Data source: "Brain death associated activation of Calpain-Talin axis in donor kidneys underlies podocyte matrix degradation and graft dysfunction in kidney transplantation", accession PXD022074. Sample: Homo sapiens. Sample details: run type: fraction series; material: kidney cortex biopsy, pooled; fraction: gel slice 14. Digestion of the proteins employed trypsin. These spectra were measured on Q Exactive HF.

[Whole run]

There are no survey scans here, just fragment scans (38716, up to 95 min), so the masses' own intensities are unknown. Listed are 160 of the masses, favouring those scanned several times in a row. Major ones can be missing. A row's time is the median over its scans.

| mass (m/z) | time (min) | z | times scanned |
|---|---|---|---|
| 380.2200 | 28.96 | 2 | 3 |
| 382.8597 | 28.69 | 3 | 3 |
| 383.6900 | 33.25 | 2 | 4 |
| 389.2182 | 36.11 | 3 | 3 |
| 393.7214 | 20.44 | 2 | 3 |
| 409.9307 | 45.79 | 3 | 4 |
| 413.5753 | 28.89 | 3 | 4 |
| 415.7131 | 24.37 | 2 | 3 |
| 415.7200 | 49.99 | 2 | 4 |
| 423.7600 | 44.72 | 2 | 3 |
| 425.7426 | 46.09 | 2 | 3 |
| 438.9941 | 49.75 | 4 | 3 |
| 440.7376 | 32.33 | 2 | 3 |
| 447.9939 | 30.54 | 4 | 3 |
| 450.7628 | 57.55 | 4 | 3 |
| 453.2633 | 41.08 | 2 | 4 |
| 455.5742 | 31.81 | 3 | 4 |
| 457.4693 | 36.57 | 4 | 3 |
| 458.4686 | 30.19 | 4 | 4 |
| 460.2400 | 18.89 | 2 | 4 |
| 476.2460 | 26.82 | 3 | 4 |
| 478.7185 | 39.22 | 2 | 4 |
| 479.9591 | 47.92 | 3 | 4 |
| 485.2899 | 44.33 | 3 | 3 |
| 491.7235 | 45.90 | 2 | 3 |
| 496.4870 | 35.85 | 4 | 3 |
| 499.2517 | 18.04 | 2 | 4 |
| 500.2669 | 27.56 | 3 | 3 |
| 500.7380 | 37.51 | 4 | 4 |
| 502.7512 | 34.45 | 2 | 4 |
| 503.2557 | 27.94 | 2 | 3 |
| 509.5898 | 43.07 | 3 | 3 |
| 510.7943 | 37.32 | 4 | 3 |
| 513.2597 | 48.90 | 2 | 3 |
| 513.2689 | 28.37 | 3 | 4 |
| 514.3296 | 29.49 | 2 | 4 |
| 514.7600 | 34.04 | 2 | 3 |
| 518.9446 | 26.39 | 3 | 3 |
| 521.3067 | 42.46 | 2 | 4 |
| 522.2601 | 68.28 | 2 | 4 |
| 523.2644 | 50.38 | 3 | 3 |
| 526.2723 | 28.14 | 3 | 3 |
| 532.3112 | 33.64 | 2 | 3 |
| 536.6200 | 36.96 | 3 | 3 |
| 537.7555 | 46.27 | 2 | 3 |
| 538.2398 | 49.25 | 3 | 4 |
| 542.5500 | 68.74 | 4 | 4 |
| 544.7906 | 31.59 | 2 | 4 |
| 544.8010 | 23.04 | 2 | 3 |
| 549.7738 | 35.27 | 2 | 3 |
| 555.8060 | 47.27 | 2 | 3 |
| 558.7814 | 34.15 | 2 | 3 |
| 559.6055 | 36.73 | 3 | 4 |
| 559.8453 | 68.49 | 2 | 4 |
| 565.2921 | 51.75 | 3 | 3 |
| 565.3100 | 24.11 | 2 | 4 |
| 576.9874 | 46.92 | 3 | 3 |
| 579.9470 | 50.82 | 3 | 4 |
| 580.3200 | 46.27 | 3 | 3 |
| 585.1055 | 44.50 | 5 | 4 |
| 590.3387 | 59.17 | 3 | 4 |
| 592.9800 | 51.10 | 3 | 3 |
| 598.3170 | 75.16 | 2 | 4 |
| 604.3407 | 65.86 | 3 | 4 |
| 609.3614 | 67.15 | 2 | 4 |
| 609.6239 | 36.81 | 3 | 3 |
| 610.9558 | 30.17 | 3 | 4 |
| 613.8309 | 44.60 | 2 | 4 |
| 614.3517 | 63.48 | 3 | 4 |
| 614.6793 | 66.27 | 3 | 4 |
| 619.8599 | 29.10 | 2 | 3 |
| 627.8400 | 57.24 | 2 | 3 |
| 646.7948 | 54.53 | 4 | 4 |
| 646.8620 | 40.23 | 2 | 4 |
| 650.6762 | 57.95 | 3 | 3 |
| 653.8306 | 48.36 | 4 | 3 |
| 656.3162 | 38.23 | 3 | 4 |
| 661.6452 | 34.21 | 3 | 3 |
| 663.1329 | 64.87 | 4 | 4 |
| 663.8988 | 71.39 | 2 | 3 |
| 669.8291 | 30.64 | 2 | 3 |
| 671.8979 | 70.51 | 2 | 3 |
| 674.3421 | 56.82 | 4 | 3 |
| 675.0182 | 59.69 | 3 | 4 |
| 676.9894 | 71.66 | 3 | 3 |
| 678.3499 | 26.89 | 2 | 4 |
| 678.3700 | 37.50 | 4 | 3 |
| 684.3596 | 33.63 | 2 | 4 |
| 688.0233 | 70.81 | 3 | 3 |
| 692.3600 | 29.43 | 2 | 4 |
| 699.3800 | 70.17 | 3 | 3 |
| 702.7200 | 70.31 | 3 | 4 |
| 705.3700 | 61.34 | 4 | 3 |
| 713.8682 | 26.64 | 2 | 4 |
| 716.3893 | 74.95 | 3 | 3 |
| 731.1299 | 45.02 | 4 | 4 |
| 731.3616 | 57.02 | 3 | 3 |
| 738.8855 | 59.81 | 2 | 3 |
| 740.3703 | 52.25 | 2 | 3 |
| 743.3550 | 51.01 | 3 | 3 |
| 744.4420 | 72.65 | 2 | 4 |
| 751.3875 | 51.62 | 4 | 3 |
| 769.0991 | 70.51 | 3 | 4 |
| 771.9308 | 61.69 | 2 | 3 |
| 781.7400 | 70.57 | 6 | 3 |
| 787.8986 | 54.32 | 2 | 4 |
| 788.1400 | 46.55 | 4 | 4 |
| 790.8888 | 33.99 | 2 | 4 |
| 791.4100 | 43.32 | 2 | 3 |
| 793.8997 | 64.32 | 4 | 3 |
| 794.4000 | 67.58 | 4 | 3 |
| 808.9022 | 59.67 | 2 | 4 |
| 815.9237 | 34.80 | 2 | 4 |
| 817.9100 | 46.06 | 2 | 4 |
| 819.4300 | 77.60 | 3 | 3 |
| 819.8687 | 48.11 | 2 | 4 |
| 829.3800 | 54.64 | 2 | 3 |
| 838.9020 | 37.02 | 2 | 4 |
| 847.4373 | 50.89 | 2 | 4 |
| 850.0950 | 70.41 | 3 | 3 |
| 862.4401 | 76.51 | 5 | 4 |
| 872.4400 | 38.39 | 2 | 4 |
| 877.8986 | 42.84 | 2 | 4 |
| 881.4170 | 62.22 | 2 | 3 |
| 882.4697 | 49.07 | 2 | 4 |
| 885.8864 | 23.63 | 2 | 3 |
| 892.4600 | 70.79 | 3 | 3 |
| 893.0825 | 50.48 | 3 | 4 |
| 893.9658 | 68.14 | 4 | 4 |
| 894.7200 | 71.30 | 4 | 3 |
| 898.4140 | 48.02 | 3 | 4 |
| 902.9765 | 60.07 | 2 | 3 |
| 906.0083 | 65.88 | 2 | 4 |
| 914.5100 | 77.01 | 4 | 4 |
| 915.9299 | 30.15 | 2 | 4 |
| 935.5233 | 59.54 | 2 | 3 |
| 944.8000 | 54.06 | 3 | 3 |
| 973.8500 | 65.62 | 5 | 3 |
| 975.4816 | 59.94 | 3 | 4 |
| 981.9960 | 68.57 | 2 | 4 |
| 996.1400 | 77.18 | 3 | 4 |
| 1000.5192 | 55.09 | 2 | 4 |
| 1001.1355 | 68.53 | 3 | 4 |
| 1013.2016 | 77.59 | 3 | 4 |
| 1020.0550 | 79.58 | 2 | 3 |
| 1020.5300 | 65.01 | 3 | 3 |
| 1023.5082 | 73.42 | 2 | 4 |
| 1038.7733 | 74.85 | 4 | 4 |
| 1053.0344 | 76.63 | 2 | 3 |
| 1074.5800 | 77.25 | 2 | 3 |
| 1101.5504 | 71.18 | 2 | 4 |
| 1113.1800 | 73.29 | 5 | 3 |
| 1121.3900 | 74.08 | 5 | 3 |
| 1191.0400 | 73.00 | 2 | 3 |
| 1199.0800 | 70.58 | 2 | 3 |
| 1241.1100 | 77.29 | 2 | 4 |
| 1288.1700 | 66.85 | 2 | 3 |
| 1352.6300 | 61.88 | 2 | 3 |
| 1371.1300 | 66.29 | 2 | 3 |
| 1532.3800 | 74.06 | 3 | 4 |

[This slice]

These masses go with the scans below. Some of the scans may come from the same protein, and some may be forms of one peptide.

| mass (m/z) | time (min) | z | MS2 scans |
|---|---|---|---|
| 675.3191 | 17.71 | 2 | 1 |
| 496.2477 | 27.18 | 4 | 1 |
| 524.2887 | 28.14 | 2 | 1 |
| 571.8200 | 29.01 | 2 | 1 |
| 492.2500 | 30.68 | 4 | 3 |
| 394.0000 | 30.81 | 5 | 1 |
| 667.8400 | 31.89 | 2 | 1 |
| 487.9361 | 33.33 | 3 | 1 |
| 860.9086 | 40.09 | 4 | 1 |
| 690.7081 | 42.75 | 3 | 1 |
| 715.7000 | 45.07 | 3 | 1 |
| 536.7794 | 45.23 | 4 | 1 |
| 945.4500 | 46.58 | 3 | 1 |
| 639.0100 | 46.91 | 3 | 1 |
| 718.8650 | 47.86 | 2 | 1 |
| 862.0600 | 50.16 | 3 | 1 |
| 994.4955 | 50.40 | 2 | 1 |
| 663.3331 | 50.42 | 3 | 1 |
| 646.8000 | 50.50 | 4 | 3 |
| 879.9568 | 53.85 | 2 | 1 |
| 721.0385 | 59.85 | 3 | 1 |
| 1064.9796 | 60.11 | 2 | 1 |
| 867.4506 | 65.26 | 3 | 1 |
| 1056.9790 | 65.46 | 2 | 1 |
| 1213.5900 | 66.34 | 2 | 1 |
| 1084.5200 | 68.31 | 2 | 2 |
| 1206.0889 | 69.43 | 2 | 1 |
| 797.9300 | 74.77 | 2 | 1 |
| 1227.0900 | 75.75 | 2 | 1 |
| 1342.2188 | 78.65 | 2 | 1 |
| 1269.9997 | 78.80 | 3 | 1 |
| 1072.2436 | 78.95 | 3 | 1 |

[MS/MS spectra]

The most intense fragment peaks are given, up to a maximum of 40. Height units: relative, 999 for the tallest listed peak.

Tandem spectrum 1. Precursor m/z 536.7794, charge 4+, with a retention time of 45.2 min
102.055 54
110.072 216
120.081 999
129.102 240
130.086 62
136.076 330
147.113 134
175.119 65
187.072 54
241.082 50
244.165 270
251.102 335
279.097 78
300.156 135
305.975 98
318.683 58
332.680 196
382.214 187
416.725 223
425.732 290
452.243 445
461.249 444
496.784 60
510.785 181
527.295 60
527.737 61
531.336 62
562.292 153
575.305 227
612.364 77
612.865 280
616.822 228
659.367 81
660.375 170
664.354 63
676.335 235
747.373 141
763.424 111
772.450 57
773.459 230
Leading candidate: REQLHVSAVETFANGNFPK (secure)
From: Tetratricopeptide repeat protein 38 (TTC38, Q5R3I4)
Marked peaks:
147.113,y1
244.165,y2
562.292,y5
676.335,y6
747.373,y7
527.295,b4
664.354,b5
332.680,b5(2+)
763.424,b6
382.214,b6(2+)
425.732,b7(2+)
461.249,b8(2+)
510.785,b9(2+)
575.305,b10(2+)
129.102,y1-H2O
130.086,y1-NH3
416.725,b7-H2O(2+)
452.243,b8-H2O(2+)
616.822,b11-H2O(2+)
300.156,AVE internal
102.055,Imm-E
110.072,Imm-H
120.081,Imm-F

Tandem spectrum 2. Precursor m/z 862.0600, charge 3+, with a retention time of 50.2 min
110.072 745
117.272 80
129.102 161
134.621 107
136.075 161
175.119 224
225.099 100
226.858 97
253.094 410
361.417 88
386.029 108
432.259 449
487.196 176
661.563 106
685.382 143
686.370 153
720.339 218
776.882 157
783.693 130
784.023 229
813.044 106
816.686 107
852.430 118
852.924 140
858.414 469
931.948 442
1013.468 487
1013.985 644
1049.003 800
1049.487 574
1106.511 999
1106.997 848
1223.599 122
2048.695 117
Leading candidate: FSHDAYFYLGYQEQMRDSVAR via the M+1 peak (probable)
From: Tetratricopeptide repeat protein 38 (TTC38, Q5R3I4)
Marked peaks:
175.119,y1
432.259,y4
720.339,y12(2+)
776.882,y13(2+)
858.414,y14(2+)
931.948,y15(2+)
1049.003,y17(2+)
1106.511,y18(2+)
783.693,y19(3+)
487.196,b4
685.382,y6-H2O
225.099,SH internal
253.094,HD internal
110.072,Imm-H
136.075,Imm-Y
784.023,y19(3+) 13C

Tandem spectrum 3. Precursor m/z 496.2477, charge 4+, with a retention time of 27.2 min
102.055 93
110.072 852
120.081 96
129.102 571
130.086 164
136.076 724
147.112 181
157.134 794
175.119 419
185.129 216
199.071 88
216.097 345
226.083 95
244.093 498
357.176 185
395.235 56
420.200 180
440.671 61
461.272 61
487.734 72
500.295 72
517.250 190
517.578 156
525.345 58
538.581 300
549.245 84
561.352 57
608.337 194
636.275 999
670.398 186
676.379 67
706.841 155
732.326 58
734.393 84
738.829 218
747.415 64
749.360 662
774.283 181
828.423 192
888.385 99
Leading candidate: ALALHGTC[Carbamidomethyl]TGEHGIGM[Oxidation]GKR (probable)
From: Probable D-lactate dehydrogenase, mitochondrial (LDHD, Q86WU2)
Marked peaks:
175.119,y1
734.393,y7
738.829,y14(2+)
538.581,y15(3+)
185.129,b2
500.295,y5-CH4SO
670.398,y7-CH4SO
706.841,y14-CH4SO(2+)
157.134,a2
102.055,Imm-E
110.072,Imm-H

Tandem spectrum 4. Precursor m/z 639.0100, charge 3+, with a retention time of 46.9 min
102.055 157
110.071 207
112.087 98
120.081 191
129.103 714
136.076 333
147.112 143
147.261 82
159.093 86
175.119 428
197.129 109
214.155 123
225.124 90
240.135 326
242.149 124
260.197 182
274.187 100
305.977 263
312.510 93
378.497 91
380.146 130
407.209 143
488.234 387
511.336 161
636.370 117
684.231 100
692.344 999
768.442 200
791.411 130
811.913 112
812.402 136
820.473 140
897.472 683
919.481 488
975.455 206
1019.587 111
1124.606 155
Leading candidate: RQLLQEEVGAVGVETMR (secure)
From: Probable D-lactate dehydrogenase, mitochondrial (LDHD, Q86WU2)
Marked peaks:
175.119,y1
407.209,y3
692.344,y6
791.411,y7
919.481,y9
511.336,b4
768.442,b6
897.472,b7
1124.606,b10
214.155,QL-CO internal
242.149,QL internal
102.055,Imm-E
112.087,Imm-R-NH3

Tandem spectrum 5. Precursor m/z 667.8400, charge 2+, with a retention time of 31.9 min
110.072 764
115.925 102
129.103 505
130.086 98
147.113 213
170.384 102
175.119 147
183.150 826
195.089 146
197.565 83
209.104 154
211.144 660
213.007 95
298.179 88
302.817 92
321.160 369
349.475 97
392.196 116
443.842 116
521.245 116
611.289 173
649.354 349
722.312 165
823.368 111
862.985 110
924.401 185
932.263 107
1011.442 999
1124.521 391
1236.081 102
Leading candidate: LPLSTTSNEAC[Propionamide]K (probable)
From: Tetratricopeptide repeat protein 38 (TTC38, Q5R3I4)
Marked peaks:
147.113,y1
321.160,y2
392.196,y3
521.245,y4
722.312,y6
823.368,y7
924.401,y8
1011.442,y9
1124.521,y10
611.289,y11(2+)
211.144,b2
129.103,y1-H2O
130.086,y1-NH3
183.150,a2

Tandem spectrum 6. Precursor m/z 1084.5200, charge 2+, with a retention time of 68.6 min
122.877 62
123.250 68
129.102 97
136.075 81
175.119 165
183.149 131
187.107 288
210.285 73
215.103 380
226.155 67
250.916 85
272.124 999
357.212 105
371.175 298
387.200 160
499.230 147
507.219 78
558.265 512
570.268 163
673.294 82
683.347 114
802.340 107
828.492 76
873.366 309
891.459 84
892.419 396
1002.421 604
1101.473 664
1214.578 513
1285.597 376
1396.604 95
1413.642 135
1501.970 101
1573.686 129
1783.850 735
Leading candidate: DVGLPLC[Carbamidomethyl]QALVEAEDGNPDR (secure)
From: Tetratricopeptide repeat protein 38 (TTC38, Q5R3I4)
Marked peaks:
175.119,y1
387.200,y3
558.265,y5
673.294,y6
802.340,y7
873.366,y8
1002.421,y9
1101.473,y10
1214.578,y11
1285.597,y12
1413.642,y13
1573.686,y14
1783.850,y16
892.419,y16(2+)
215.103,b2
272.124,b3
187.107,a2
371.175,PLC[Carbamidomethyl] internal
499.230,PLC[Carbamidomethyl]Q internal
570.268,PLC[Carbamidomethyl]QA internal

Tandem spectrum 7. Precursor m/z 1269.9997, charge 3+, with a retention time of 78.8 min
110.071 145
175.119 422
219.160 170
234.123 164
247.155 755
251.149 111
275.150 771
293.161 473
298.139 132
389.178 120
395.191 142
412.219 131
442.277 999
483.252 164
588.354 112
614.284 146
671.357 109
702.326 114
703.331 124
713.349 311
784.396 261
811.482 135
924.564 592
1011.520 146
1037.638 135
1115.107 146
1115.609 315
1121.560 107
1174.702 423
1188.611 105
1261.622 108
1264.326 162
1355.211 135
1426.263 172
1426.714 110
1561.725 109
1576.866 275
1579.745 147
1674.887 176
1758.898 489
Leading candidate: no peptide assigned

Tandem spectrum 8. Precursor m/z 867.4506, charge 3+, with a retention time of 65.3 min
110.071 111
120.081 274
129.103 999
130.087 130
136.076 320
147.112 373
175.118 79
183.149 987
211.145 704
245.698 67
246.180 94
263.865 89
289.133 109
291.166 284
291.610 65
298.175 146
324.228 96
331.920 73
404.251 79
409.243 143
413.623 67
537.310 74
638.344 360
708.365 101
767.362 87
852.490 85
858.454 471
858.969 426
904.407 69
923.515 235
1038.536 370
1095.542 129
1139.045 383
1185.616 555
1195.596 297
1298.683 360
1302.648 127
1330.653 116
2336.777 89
Leading candidate: LPLSTTSNEAC[Carbamidomethyl]KLFDATLTQYVK (secure)
From: Tetratricopeptide repeat protein 38 (TTC38, Q5R3I4)
Marked peaks:
147.112,y1
246.180,y2
409.243,y3
537.310,y4
638.344,y5
852.490,y7
923.515,y8
1038.536,y9
1185.616,y10
1298.683,y11
1095.542,y19(2+)
1139.045,y20(2+)
1195.596,y21(2+)
211.145,b2
324.228,b3
1302.648,b12
708.365,b13(2+)
129.103,y1-H2O
130.087,y1-NH3
183.149,a2
289.133,C[Carbamidomethyl]K internal
298.175,PLS internal
120.081,Imm-F
136.076,Imm-Y

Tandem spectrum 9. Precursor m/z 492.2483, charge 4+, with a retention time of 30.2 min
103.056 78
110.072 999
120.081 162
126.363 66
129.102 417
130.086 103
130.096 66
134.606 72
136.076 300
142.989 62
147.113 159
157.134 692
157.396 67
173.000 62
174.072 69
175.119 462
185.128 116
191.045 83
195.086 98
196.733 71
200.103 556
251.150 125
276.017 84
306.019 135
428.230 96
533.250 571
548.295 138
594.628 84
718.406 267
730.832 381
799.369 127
Against scan 3, this peptide measures about 16.00 Da lighter. The peaks in common include that scan's b2 and y1. Moved by the same mass, divided by the ion's charge: scan 3's y7 to 718.406, y14(2+) to 730.832, y15(3+) to 533.250.
Leading candidate: ALALHGTC[Carbamidomethyl]TGEHGIGMGKR (probable)
From: Probable D-lactate dehydrogenase, mitochondrial (LDHD, Q86WU2)
Marked peaks:
175.119,y1
548.295,y5
718.406,y7
428.230,y8(2+)
730.832,y14(2+)
799.369,y15(2+)
533.250,y15(3+)
594.628,y17(3+)
185.128,b2
157.134,a2
195.086,HG internal
251.150,LH internal
110.072,Imm-H

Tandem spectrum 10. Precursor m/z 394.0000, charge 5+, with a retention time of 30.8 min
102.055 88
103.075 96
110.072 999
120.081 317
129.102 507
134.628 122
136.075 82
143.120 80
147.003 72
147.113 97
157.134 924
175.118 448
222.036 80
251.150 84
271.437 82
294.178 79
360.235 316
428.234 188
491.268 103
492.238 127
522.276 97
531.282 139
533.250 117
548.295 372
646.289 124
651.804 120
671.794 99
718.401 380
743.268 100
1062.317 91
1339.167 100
Same neutral mass as scan 9, at another charge. Recurring here: that scan's y1, y5, y7, y8(2+) and y15(3+).
Leading candidate: ALALHGTC[Carbamidomethyl]TGEHGIGMGKR (probable)
From: Probable D-lactate dehydrogenase, mitochondrial (LDHD, Q86WU2)
Marked peaks:
175.118,y1
360.235,y3
548.295,y5
718.401,y7
428.234,y8(2+)
651.804,y12(2+)
533.250,y15(3+)
157.134,a2
251.150,LH internal
102.055,Imm-E
110.072,Imm-H

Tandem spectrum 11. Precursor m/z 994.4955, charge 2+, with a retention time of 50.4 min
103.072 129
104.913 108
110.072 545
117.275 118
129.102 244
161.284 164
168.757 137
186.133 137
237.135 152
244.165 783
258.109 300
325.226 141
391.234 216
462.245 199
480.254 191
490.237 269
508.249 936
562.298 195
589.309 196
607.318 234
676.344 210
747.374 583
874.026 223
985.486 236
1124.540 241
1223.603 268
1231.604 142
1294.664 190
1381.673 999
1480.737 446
Against scan 1, the neutral mass is about 156.11 Da lighter. The peaks in common include scan 1's y2, y5, y6 and y7. Shifted by that mass: that scan's b5 to 508.249 (b4 here), b6 to 607.318 (b5 here).
Leading candidate: EQLHVSAVETFANGNFPK (secure)
From: Tetratricopeptide repeat protein 38 (TTC38, Q5R3I4)
Marked peaks:
244.165,y2
391.234,y3
562.298,y5
676.344,y6
747.374,y7
1124.540,y10
1223.603,y11
1294.664,y12
1381.673,y13
1480.737,y14
258.109,b2
508.249,b4
607.318,b5
129.102,y1-H2O
490.237,b4-H2O
589.309,b5-H2O
480.254,a4
985.486,p-H2O(2+)
237.135,HV internal
110.072,Imm-H

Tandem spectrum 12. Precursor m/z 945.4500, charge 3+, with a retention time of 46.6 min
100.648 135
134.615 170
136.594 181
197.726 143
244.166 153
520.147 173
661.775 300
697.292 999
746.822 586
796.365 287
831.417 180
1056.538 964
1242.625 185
Leading candidate: DESVHRC[Carbamidomethyl]EPPDAVVWPQNVEQVSR via the M+1 peak (probable)
From: Probable D-lactate dehydrogenase, mitochondrial (LDHD, Q86WU2)
Marked peaks:
831.417,y7
1056.538,y9
1242.625,y10
661.775,b11(2+)
697.292,b12(2+)
746.822,b13(2+)
796.365,b14(2+)

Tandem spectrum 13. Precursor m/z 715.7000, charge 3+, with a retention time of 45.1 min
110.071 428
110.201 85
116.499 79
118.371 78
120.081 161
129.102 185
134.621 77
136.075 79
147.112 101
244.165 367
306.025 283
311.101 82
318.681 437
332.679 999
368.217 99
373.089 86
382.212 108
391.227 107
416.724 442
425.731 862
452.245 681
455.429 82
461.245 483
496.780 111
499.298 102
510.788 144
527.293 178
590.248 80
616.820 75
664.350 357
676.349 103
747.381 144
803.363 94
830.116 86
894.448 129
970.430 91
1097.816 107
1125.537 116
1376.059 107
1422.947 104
Leading candidate: REQLHVSAVETFANGNFPK via the M+1 peak (secure)
From: Tetratricopeptide repeat protein 38 (TTC38, Q5R3I4)
Marked peaks:
147.112,y1
244.165,y2
391.227,y3
676.349,y6
747.381,y7
894.448,y8
527.293,b4
664.350,b5
332.679,b5(2+)
382.212,b6(2+)
425.731,b7(2+)
461.245,b8(2+)
510.788,b9(2+)
129.102,y1-H2O
416.724,b7-H2O(2+)
452.245,b8-H2O(2+)
616.820,b11-H2O(2+)
499.298,a4
110.071,Imm-H
120.081,Imm-F

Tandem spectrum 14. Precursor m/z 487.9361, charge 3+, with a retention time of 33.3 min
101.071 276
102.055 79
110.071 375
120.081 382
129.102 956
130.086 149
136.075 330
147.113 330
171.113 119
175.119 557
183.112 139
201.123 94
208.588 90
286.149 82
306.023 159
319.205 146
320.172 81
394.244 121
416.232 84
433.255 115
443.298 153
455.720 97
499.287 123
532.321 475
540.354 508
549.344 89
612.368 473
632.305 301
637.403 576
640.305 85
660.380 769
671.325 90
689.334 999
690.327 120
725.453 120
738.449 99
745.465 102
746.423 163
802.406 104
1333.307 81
Leading candidate: YRIVQLGGSNAQR (secure)
From: Tetratricopeptide repeat protein 38 (TTC38, Q5R3I4)
Marked peaks:
175.119,y1
632.305,y6
689.334,y7
802.406,y8
320.172,b2
433.255,b3
532.321,b4
660.380,b5
286.149,y2-NH3
671.325,y7-H2O
416.232,b3-NH3
101.071,Imm-Q
136.075,Imm-Y

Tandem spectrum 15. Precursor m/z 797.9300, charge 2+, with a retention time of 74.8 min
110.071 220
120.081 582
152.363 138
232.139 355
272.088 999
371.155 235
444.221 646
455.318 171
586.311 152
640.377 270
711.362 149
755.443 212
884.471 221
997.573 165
Leading candidate: [Acetyl]-DNVLNLEVVLPDGR (probable)
From: Probable D-lactate dehydrogenase, mitochondrial (LDHD, Q86WU2)
Marked peaks:
232.139,y2
444.221,y4
755.443,y7
884.471,y8
997.573,y9
272.088,b2
371.155,b3
711.362,b6

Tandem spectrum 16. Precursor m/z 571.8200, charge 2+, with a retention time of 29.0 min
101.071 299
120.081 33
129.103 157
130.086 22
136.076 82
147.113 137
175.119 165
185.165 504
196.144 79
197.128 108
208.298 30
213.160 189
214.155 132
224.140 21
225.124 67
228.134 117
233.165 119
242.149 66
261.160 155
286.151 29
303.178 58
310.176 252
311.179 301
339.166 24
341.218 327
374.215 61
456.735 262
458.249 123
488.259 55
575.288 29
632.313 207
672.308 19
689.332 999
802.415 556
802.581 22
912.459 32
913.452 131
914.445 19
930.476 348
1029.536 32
Compared with scan 14, this peptide measures about 319.16 Da lighter. Recurring here: that scan's y1, y6, y7 and y8. Moved by the same mass: that scan's b4 to 213.160 (b2 here), b5 to 341.218 (b3 here).
Leading candidate: IVQLGGSNAQR (secure)
From: Tetratricopeptide repeat protein 38 (TTC38, Q5R3I4)
Marked peaks:
175.119,y1
303.178,y2
374.215,y3
488.259,y4
575.288,y5
632.313,y6
689.332,y7
802.415,y8
930.476,y9
1029.536,y10
213.160,b2
341.218,b3
286.151,y2-NH3
672.308,y7-NH3
912.459,y9-H2O
913.452,y9-NH3
456.735,y9-H2O(2+)
185.165,a2
214.155,QL-CO internal
228.134,VQ internal
242.149,QL internal
101.071,Imm-Q

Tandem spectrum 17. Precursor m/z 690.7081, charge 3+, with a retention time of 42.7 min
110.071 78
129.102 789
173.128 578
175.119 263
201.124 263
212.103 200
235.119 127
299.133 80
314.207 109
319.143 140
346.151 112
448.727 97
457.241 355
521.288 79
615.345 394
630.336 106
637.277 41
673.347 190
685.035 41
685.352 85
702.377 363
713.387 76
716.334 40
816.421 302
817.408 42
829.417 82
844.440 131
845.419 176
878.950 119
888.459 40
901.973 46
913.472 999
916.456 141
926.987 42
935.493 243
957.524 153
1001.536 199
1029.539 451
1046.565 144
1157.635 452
Leading candidate: SLLMERDALKPNSPLTER (secure)
From: Tetratricopeptide repeat protein 38 (TTC38, Q5R3I4)
Marked peaks:
175.119,y1
615.345,y5
702.377,y6
816.421,y7
913.472,y8
457.241,y8(2+)
521.288,y9(2+)
878.950,y15(2+)
935.493,y16(2+)
201.124,b2
314.207,b3
845.419,b7
916.456,b8
1029.539,b9
1157.635,b10
685.352,y6-NH3
448.727,y8-NH3(2+)
926.987,y16-NH3(2+)
173.128,a2
888.459,a8
685.035,p-NH3(3+)
212.103,PN internal
299.133,PNS internal

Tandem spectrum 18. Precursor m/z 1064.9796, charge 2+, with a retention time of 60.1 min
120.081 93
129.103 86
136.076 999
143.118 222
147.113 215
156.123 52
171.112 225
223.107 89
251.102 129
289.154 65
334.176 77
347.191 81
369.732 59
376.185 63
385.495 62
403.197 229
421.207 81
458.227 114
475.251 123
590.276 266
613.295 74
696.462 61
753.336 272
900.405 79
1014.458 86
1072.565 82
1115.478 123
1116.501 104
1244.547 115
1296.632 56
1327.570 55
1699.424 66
Leading candidate: GIYSFGLM[Oxidation]ETNFYDQAEK (secure)
From: Tetratricopeptide repeat protein 38 (TTC38, Q5R3I4)
Marked peaks:
147.113,y1
347.191,y3
475.251,y4
590.276,y5
753.336,y6
900.405,y7
1244.547,y10
171.112,b2
334.176,b3
421.207,b4
1014.458,b9
129.103,y1-H2O
458.227,y4-NH3
1327.570,y11-CH4SO
403.197,b4-H2O
143.118,a2
223.107,YS-CO internal
251.102,YS internal
120.081,Imm-F
136.076,Imm-Y

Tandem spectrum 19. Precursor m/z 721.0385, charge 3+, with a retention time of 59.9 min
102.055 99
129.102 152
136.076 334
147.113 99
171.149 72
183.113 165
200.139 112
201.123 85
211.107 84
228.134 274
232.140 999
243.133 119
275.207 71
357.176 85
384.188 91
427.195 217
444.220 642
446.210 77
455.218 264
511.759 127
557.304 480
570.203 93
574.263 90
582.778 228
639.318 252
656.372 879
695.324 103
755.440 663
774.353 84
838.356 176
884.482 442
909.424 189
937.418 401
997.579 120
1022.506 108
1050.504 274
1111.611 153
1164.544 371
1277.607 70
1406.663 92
Against scan 15, this peptide measures about 566.25 Da heavier. Recurring here: that scan's y2, y4, y7 and y8. Moved by the same mass: that scan's b3 to 937.418 (b8 here).
Leading candidate: YGTMRDNVLNLEVVLPDGR (secure)
From: Probable D-lactate dehydrogenase, mitochondrial (LDHD, Q86WU2)
Marked peaks:
232.140,y2
444.220,y4
557.304,y5
656.372,y6
755.440,y7
884.482,y8
1111.611,y10
838.356,b7
937.418,b8
1050.504,b9
1164.544,b10
582.778,b10(2+)
639.318,b11(2+)
1406.663,b12
427.195,y4-NH3
574.263,b10-NH3(2+)
695.324,b12-NH3(2+)
909.424,a8
1022.506,a9
200.139,LN-CO internal
228.134,LN internal
243.133,LE internal
357.176,NLE internal
102.055,Imm-E
136.076,Imm-Y

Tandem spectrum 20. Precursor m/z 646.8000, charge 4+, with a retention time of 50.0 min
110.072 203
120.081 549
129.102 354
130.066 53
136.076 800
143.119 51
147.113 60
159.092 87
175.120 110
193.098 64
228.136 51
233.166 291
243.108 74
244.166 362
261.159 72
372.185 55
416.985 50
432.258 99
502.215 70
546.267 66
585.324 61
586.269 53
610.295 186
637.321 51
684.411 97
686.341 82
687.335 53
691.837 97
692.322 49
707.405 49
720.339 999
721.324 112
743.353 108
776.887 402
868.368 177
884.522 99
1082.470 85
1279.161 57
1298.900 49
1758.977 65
Leading candidate: FSHDAYFYLGYQEQMRDSVAR via the M+1 peak (probable)
From: Tetratricopeptide repeat protein 38 (TTC38, Q5R3I4)
Marked peaks:
175.120,y1
432.258,y4
546.267,y9(2+)
610.295,y10(2+)
691.837,y11(2+)
720.339,y12(2+)
776.887,y13(2+)
868.368,b7
110.072,Imm-H
120.081,Imm-F
136.076,Imm-Y

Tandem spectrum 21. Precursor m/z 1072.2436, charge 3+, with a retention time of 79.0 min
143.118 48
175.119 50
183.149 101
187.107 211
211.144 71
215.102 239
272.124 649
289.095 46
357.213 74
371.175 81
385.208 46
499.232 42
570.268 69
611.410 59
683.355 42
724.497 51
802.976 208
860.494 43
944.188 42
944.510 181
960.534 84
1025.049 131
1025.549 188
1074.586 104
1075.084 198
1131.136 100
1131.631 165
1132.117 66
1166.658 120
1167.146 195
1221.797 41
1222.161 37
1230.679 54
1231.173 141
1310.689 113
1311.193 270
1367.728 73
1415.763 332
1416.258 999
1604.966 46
Against scan 6, the neutral mass is about 1046.68 Da heavier. Shared peaks include scan 6's b2, b3 and y1. Shifted by that mass: scan 6's y5 to 1604.966 (y14 here).
Leading candidate: DVGLPLC[Carbamidomethyl]QALVEAEDGNPDRVLELLLPIR (secure)
From: Tetratricopeptide repeat protein 38 (TTC38, Q5R3I4)
Marked peaks:
175.119,y1
724.497,y6
1221.797,y10
611.410,y10(2+)
1604.966,y14
802.976,y14(2+)
860.494,y15(2+)
960.534,y17(2+)
1025.049,y18(2+)
1074.586,y19(2+)
1131.136,y20(2+)
1166.658,y21(2+)
1230.679,y22(2+)
1310.689,y23(2+)
215.102,b2
272.124,b3
385.208,b4
1415.763,b26(2+)
1222.161,y22-NH3(2+)
187.107,a2
357.213,a4
183.149,LP-CO internal
211.144,LP internal
289.095,C[Carbamidomethyl]Q internal
371.175,PLC[Carbamidomethyl] internal
499.232,PLC[Carbamidomethyl]Q internal
570.268,PLC[Carbamidomethyl]QA internal
683.355,PLC[Carbamidomethyl]QAL internal
1025.549,y18(2+) 13C
1075.084,y19(2+) 13C
1131.631,y20(2+) 13C
1231.173,y22(2+) 13C
1311.193,y23(2+) 13C
1416.258,b26(2+) 13C

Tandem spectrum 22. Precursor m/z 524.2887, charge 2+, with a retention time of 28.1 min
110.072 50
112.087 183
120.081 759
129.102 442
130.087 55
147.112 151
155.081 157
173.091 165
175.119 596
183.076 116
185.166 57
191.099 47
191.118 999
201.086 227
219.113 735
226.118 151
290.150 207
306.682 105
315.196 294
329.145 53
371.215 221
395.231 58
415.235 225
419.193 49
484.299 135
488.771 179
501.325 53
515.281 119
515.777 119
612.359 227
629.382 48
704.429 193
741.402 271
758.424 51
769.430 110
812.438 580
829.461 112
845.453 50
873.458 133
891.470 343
Leading candidate: AFAEQLGRR (secure)
From: Probable D-lactate dehydrogenase, mitochondrial (LDHD, Q86WU2)
Marked peaks:
175.119,y1
501.325,y4
629.382,y5
315.196,y5(2+)
758.424,y6
829.461,y7
415.235,y7(2+)
488.771,y8(2+)
219.113,b2
290.150,b3
419.193,b4
873.458,b8
371.215,y3-NH3
484.299,y4-NH3
612.359,y5-NH3
306.682,y5-NH3(2+)
741.402,y6-NH3
812.438,y7-NH3
191.118,a2
515.281,p-H2O(2+)
515.777,p-NH3(2+)
173.091,AE-CO internal
183.076,AE-H2O internal
201.086,AE internal
329.145,AEQ internal
112.087,Imm-R-NH3
120.081,Imm-F

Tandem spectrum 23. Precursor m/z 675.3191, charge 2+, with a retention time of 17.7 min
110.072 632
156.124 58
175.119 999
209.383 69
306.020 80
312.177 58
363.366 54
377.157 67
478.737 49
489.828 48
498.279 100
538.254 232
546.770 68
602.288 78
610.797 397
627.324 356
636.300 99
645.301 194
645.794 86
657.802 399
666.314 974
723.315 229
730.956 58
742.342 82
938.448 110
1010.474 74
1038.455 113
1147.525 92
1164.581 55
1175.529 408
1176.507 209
Leading candidate: EQHGRDESVHR (secure)
From: Probable D-lactate dehydrogenase, mitochondrial (LDHD, Q86WU2)
Marked peaks:
175.119,y1
312.177,y2
498.279,y4
627.324,y5
742.342,y6
546.770,y9(2+)
610.797,y10(2+)
723.315,b6
1038.455,b9
1175.529,b10
938.448,y8-NH3
538.254,y9-NH3(2+)
602.288,y10-NH3(2+)
377.157,b3-H2O
1147.525,a10
666.314,p-H2O(2+)
110.072,Imm-H

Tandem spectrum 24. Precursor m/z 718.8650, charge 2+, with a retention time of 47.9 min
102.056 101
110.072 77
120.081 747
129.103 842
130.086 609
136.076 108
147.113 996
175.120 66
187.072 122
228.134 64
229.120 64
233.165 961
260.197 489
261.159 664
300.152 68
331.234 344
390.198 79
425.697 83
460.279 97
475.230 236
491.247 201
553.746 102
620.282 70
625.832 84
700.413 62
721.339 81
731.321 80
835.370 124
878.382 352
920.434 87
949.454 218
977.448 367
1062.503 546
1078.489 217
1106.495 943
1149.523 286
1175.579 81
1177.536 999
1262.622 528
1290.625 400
Leading candidate: GELC[Carbamidomethyl]RDFVEALK (secure)
From: Probable D-lactate dehydrogenase, mitochondrial (LDHD, Q86WU2)
Marked peaks:
147.113,y1
260.197,y2
331.234,y3
460.279,y4
625.832,y10(2+)
187.072,b2
300.152,b3
731.321,b6
878.382,b7
977.448,b8
1106.495,b9
553.746,b9(2+)
1177.536,b10
1290.625,b11
129.103,y1-H2O
130.086,y1-NH3
949.454,a8
1262.622,a11
229.120,VE internal
102.056,Imm-E
120.081,Imm-F
Further peaks fit a co-eluting peptide: LFIGGLNTETNEK, 2+, precursor 718.38. Ions: b2 261.159, y3 390.198, y4 491.247, y6 721.339, y10 1062.503

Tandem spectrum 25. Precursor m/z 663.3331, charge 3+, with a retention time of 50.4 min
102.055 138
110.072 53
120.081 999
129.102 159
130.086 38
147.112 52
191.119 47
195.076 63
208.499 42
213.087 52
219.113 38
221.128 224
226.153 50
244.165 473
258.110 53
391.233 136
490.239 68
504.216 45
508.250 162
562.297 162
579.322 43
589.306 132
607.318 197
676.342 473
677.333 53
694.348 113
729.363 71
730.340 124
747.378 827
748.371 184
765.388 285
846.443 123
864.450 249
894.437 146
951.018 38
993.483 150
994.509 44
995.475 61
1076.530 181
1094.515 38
The same neutral mass as scan 11, in a different charge state and at about the same time. Recurring here: scan 11's b2, b4, b5, y2, y3, y5, y6 and y7.
Leading candidate: EQLHVSAVETFANGNFPK (secure)
From: Tetratricopeptide repeat protein 38 (TTC38, Q5R3I4)
Marked peaks:
147.112,y1
244.165,y2
391.233,y3
562.297,y5
676.342,y6
747.378,y7
894.437,y8
258.110,b2
508.250,b4
607.318,b5
694.348,b6
765.388,b7
864.450,b8
993.483,b9
129.102,y1-H2O
130.086,y1-NH3
226.153,y2-H2O
730.340,y7-NH3
490.239,b4-H2O
589.306,b5-H2O
677.333,b6-NH3
748.371,b7-NH3
846.443,b8-H2O
1076.530,b10-H2O
102.055,a1
579.322,a5
191.119,FA-CO internal
219.113,FA internal
110.072,Imm-H
120.081,Imm-F

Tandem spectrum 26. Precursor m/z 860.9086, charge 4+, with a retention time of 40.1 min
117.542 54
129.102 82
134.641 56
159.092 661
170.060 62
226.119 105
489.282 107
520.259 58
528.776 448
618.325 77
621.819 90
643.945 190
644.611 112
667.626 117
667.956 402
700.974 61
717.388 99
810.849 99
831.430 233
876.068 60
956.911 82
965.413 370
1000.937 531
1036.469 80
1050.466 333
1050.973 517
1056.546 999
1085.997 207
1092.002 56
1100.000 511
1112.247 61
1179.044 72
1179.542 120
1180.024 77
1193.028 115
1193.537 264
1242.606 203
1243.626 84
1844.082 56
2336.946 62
Leading candidate: EQHGRDESVHRC[Carbamidomethyl]EPPDAVVWPQNVEQVSR (probable)
From: Probable D-lactate dehydrogenase, mitochondrial (LDHD, Q86WU2)
Marked peaks:
489.282,y4
618.325,y5
717.388,y6
831.430,y7
1056.546,y9
528.776,y9(2+)
1242.606,y10
621.819,y10(2+)
810.849,b13(2+)
965.413,b16(2+)
643.945,b16(3+)
1000.937,b17(2+)
667.626,b17(3+)
1050.466,b18(2+)
1100.000,b19(2+)
1193.028,b20(2+)
520.259,y9-NH3(2+)
956.911,b16-NH3(2+)
226.119,PQ internal
159.092,Imm-W
1050.973,b18(2+) 13C
1193.537,b20(2+) 13C

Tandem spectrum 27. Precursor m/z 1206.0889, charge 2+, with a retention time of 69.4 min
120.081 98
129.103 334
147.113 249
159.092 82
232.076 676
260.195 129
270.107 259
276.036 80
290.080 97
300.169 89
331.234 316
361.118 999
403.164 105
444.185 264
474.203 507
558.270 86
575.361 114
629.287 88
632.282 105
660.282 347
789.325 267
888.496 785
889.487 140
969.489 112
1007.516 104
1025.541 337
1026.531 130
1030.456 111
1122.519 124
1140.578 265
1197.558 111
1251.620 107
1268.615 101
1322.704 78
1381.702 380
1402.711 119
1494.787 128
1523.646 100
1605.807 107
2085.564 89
Leading candidate: AC[Carbamidomethyl]ELWEQILQDHPTDMLALK (secure)
From: Tetratricopeptide repeat protein 38 (TTC38, Q5R3I4)
Marked peaks:
147.113,y1
260.195,y2
331.234,y3
575.361,y5
888.496,y8
1025.541,y9
1140.578,y10
1268.615,y11
1381.702,y12
1494.787,y13
969.489,y16(2+)
232.076,b2
361.118,b3
474.203,b4
660.282,b5
789.325,b6
1030.456,b8
129.103,y1-H2O
1007.516,y9-H2O
1251.620,y11-NH3
1605.807,y14-NH3
632.282,a5
1197.558,p-NH3(2+)
290.080,C[Carbamidomethyl]E internal
300.169,LW internal
403.164,C[Carbamidomethyl]EL internal
444.185,WEQ internal
159.092,Imm-W

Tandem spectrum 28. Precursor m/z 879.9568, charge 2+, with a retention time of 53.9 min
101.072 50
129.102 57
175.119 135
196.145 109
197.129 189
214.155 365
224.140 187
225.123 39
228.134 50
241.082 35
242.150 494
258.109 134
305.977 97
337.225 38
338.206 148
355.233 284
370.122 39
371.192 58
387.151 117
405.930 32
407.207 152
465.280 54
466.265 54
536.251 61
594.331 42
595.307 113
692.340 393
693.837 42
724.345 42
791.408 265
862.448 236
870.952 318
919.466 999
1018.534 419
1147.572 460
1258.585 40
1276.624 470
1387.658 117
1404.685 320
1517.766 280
Compared with scan 4, this peptide measures about 156.11 Da lighter. Shared peaks include that scan's y1, y3, y6, y7 and y9. Moved by the same mass: scan 4's b4 to 355.233 (b3 here).
Leading candidate: QLLQEEVGAVGVETMR (secure)
From: Probable D-lactate dehydrogenase, mitochondrial (LDHD, Q86WU2)
Marked peaks:
175.119,y1
407.207,y3
536.251,y4
692.340,y6
791.408,y7
862.448,y8
919.466,y9
1018.534,y10
1147.572,y11
1276.624,y12
1404.685,y13
1517.766,y14
242.150,b2
355.233,b3
1387.658,y13-NH3
693.837,y13-H2O(2+)
224.140,b2-H2O
225.123,b2-NH3
337.225,b3-H2O
338.206,b3-NH3
465.280,b4-H2O
466.265,b4-NH3
594.331,b5-H2O
595.307,b5-NH3
724.345,b6-NH3
101.072,a1
214.155,a2
870.952,p-H2O(2+)
228.134,VGA internal
258.109,QE internal
371.192,LQE internal
387.151,QEE internal

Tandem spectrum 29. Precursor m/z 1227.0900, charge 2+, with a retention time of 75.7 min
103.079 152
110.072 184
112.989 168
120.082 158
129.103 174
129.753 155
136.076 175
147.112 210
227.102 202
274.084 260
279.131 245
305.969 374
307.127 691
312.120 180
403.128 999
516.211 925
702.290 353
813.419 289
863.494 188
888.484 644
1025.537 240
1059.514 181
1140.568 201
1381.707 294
Leading candidate: [Acetyl]-AC[Carbamidomethyl]ELWEQILQDHPTDMLALK (uncertain)
From: Tetratricopeptide repeat protein 38 (TTC38, Q5R3I4), if the peptide is right
Marked peaks:
147.112,y1
888.484,y8
1025.537,y9
1140.568,y10
1381.707,y12
274.084,b2
403.128,b3
516.211,b4
702.290,b5
129.103,y1-H2O
110.072,Imm-H

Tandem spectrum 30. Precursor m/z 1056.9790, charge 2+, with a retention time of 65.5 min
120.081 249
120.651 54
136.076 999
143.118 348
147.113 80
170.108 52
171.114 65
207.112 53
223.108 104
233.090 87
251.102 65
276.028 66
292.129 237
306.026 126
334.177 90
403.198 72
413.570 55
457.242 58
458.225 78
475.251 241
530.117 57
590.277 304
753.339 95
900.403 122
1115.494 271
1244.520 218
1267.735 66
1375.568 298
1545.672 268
Compared with scan 18, this peptide measures about 16.00 Da lighter. The peaks in common include that scan's b2, b3, y1, y4, y5, y6, y7 and y10.
Leading candidate: GIYSFGLMETNFYDQAEK (secure)
From: Tetratricopeptide repeat protein 38 (TTC38, Q5R3I4)
Marked peaks:
147.113,y1
475.251,y4
590.277,y5
753.339,y6
900.403,y7
1115.494,y9
1244.520,y10
1375.568,y11
1545.672,y13
171.114,b2
334.177,b3
457.242,y4-H2O
458.225,y4-NH3
403.198,b4-H2O
143.118,a2
223.108,YS-CO internal
233.090,YS-H2O internal
251.102,YS internal
292.129,SFG internal
120.081,Imm-F
136.076,Imm-Y

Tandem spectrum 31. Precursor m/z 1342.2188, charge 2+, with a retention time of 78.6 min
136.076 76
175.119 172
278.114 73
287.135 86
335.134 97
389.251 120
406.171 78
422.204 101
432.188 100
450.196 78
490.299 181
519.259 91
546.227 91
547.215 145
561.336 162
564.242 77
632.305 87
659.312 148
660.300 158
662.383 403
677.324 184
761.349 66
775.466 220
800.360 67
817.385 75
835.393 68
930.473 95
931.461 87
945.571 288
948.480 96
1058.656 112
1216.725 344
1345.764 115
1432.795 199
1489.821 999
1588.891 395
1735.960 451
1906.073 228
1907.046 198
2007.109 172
Leading candidate: SAAGYNLTGLFVGSEGTLGLITATTLR (secure)
From: Probable D-lactate dehydrogenase, mitochondrial (LDHD, Q86WU2)
Marked peaks:
175.119,y1
389.251,y3
490.299,y4
561.336,y5
662.383,y6
775.466,y7
945.571,y9
1058.656,y10
1216.725,y12
1345.764,y13
1432.795,y14
1489.821,y15
1588.891,y16
1735.960,y17
1906.073,y19
2007.109,y20
287.135,b4
450.196,b5
564.242,b6
677.324,b7
835.393,b9
948.480,b10
432.188,b5-H2O
546.227,b6-H2O
547.215,b6-NH3
659.312,b7-H2O
660.300,b7-NH3
761.349,b8-NH3
817.385,b9-H2O
930.473,b10-H2O
422.204,a5
278.114,YN internal
335.134,GYN internal
406.171,AGYN internal
136.076,Imm-Y

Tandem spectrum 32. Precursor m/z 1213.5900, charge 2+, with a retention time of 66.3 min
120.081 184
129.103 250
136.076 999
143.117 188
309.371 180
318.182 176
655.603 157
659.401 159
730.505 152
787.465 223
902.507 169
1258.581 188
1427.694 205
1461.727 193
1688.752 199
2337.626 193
Leading candidate: GIYSFGLMETNFYDQAEKLAK via the M+1 peak (uncertain)
From: Tetratricopeptide repeat protein 38 (TTC38, Q5R3I4), if the peptide is right
Marked peaks:
659.401,y6
787.465,y7
902.507,y8
1427.694,y12
129.103,y1-H2O
143.117,a2
318.182,FGL internal
120.081,Imm-F
136.076,Imm-Y

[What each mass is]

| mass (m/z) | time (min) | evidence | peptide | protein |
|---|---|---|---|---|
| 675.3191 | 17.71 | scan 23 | EQHGRDESVHR | LDHD |
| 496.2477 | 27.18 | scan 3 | ALALHGTC[Carbamidomethyl]TGEHGIGM[Oxidation]GKR | LDHD |
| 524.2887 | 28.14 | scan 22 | AFAEQLGRR | LDHD |
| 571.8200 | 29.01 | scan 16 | IVQLGGSNAQR | TTC38 |
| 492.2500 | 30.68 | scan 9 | ALALHGTC[Carbamidomethyl]TGEHGIGMGKR | LDHD |
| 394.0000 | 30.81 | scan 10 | ALALHGTC[Carbamidomethyl]TGEHGIGMGKR | LDHD |
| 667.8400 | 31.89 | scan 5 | LPLSTTSNEAC[Propionamide]K | TTC38 |
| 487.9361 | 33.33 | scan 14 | YRIVQLGGSNAQR | TTC38 |
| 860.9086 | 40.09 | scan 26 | EQHGRDESVHRC[Carbamidomethyl]EPPDAVVWPQNVEQVSR | LDHD |
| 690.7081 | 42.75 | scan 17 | SLLMERDALKPNSPLTER | TTC38 |
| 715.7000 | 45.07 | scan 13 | REQLHVSAVETFANGNFPK via the M+1 peak | TTC38 |
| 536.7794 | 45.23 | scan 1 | REQLHVSAVETFANGNFPK | TTC38 |
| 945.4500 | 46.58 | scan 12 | DESVHRC[Carbamidomethyl]EPPDAVVWPQNVEQVSR via the M+1 peak | LDHD |
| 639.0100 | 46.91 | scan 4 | RQLLQEEVGAVGVETMR | LDHD |
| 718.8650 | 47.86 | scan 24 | GELC[Carbamidomethyl]RDFVEALK | LDHD |
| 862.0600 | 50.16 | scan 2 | FSHDAYFYLGYQEQMRDSVAR via the M+1 peak | TTC38 |
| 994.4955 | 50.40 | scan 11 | EQLHVSAVETFANGNFPK | TTC38 |
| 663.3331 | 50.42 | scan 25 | EQLHVSAVETFANGNFPK | TTC38 |
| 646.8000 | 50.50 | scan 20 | FSHDAYFYLGYQEQMRDSVAR via the M+1 peak | TTC38 |
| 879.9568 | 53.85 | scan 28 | QLLQEEVGAVGVETMR | LDHD |
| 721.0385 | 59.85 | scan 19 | YGTMRDNVLNLEVVLPDGR | LDHD |
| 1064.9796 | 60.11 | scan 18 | GIYSFGLM[Oxidation]ETNFYDQAEK | TTC38 |
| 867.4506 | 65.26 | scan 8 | LPLSTTSNEAC[Carbamidomethyl]KLFDATLTQYVK | TTC38 |
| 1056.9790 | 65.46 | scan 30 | GIYSFGLMETNFYDQAEK | TTC38 |
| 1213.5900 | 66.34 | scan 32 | GIYSFGLMETNFYDQAEKLAK via the M+1 peak (uncertain) | TTC38, if the peptide is right |
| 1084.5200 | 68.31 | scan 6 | DVGLPLC[Carbamidomethyl]QALVEAEDGNPDR | TTC38 |
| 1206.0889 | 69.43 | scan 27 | AC[Carbamidomethyl]ELWEQILQDHPTDMLALK | TTC38 |
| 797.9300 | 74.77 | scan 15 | [Acetyl]-DNVLNLEVVLPDGR | LDHD |
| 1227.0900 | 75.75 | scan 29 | [Acetyl]-AC[Carbamidomethyl]ELWEQILQDHPTDMLALK (only a guess) | TTC38, if the peptide is right |
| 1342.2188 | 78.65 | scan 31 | SAAGYNLTGLFVGSEGTLGLITATTLR | LDHD |
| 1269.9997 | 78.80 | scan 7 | unknown | - |
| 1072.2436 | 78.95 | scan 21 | DVGLPLC[Carbamidomethyl]QALVEAEDGNPDRVLELLLPIR | TTC38 |

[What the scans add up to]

- Scans 1, 2, 5, 6, 8, 11, 13, 14, 16, 17, 18, 20, 21, 25, 27 and 30: 12 peptides of Tetratricopeptide repeat protein 38 (TTC38, Q5R3I4). These scans cover residues 18-40, 108-167, 184-201, 374-415 and 440-457 of its 469 residues. Scans 29 and 32 may belong here too.
- Scans 3, 4, 9, 10, 12, 15, 19, 22, 23, 24, 26, 28 and 31: 11 peptides of Probable D-lactate dehydrogenase, mitochondrial (LDHD, Q86WU2). These scans cover residues 25-36, 52-80, 180-198, 235-261 and 446-489 of its 507 residues.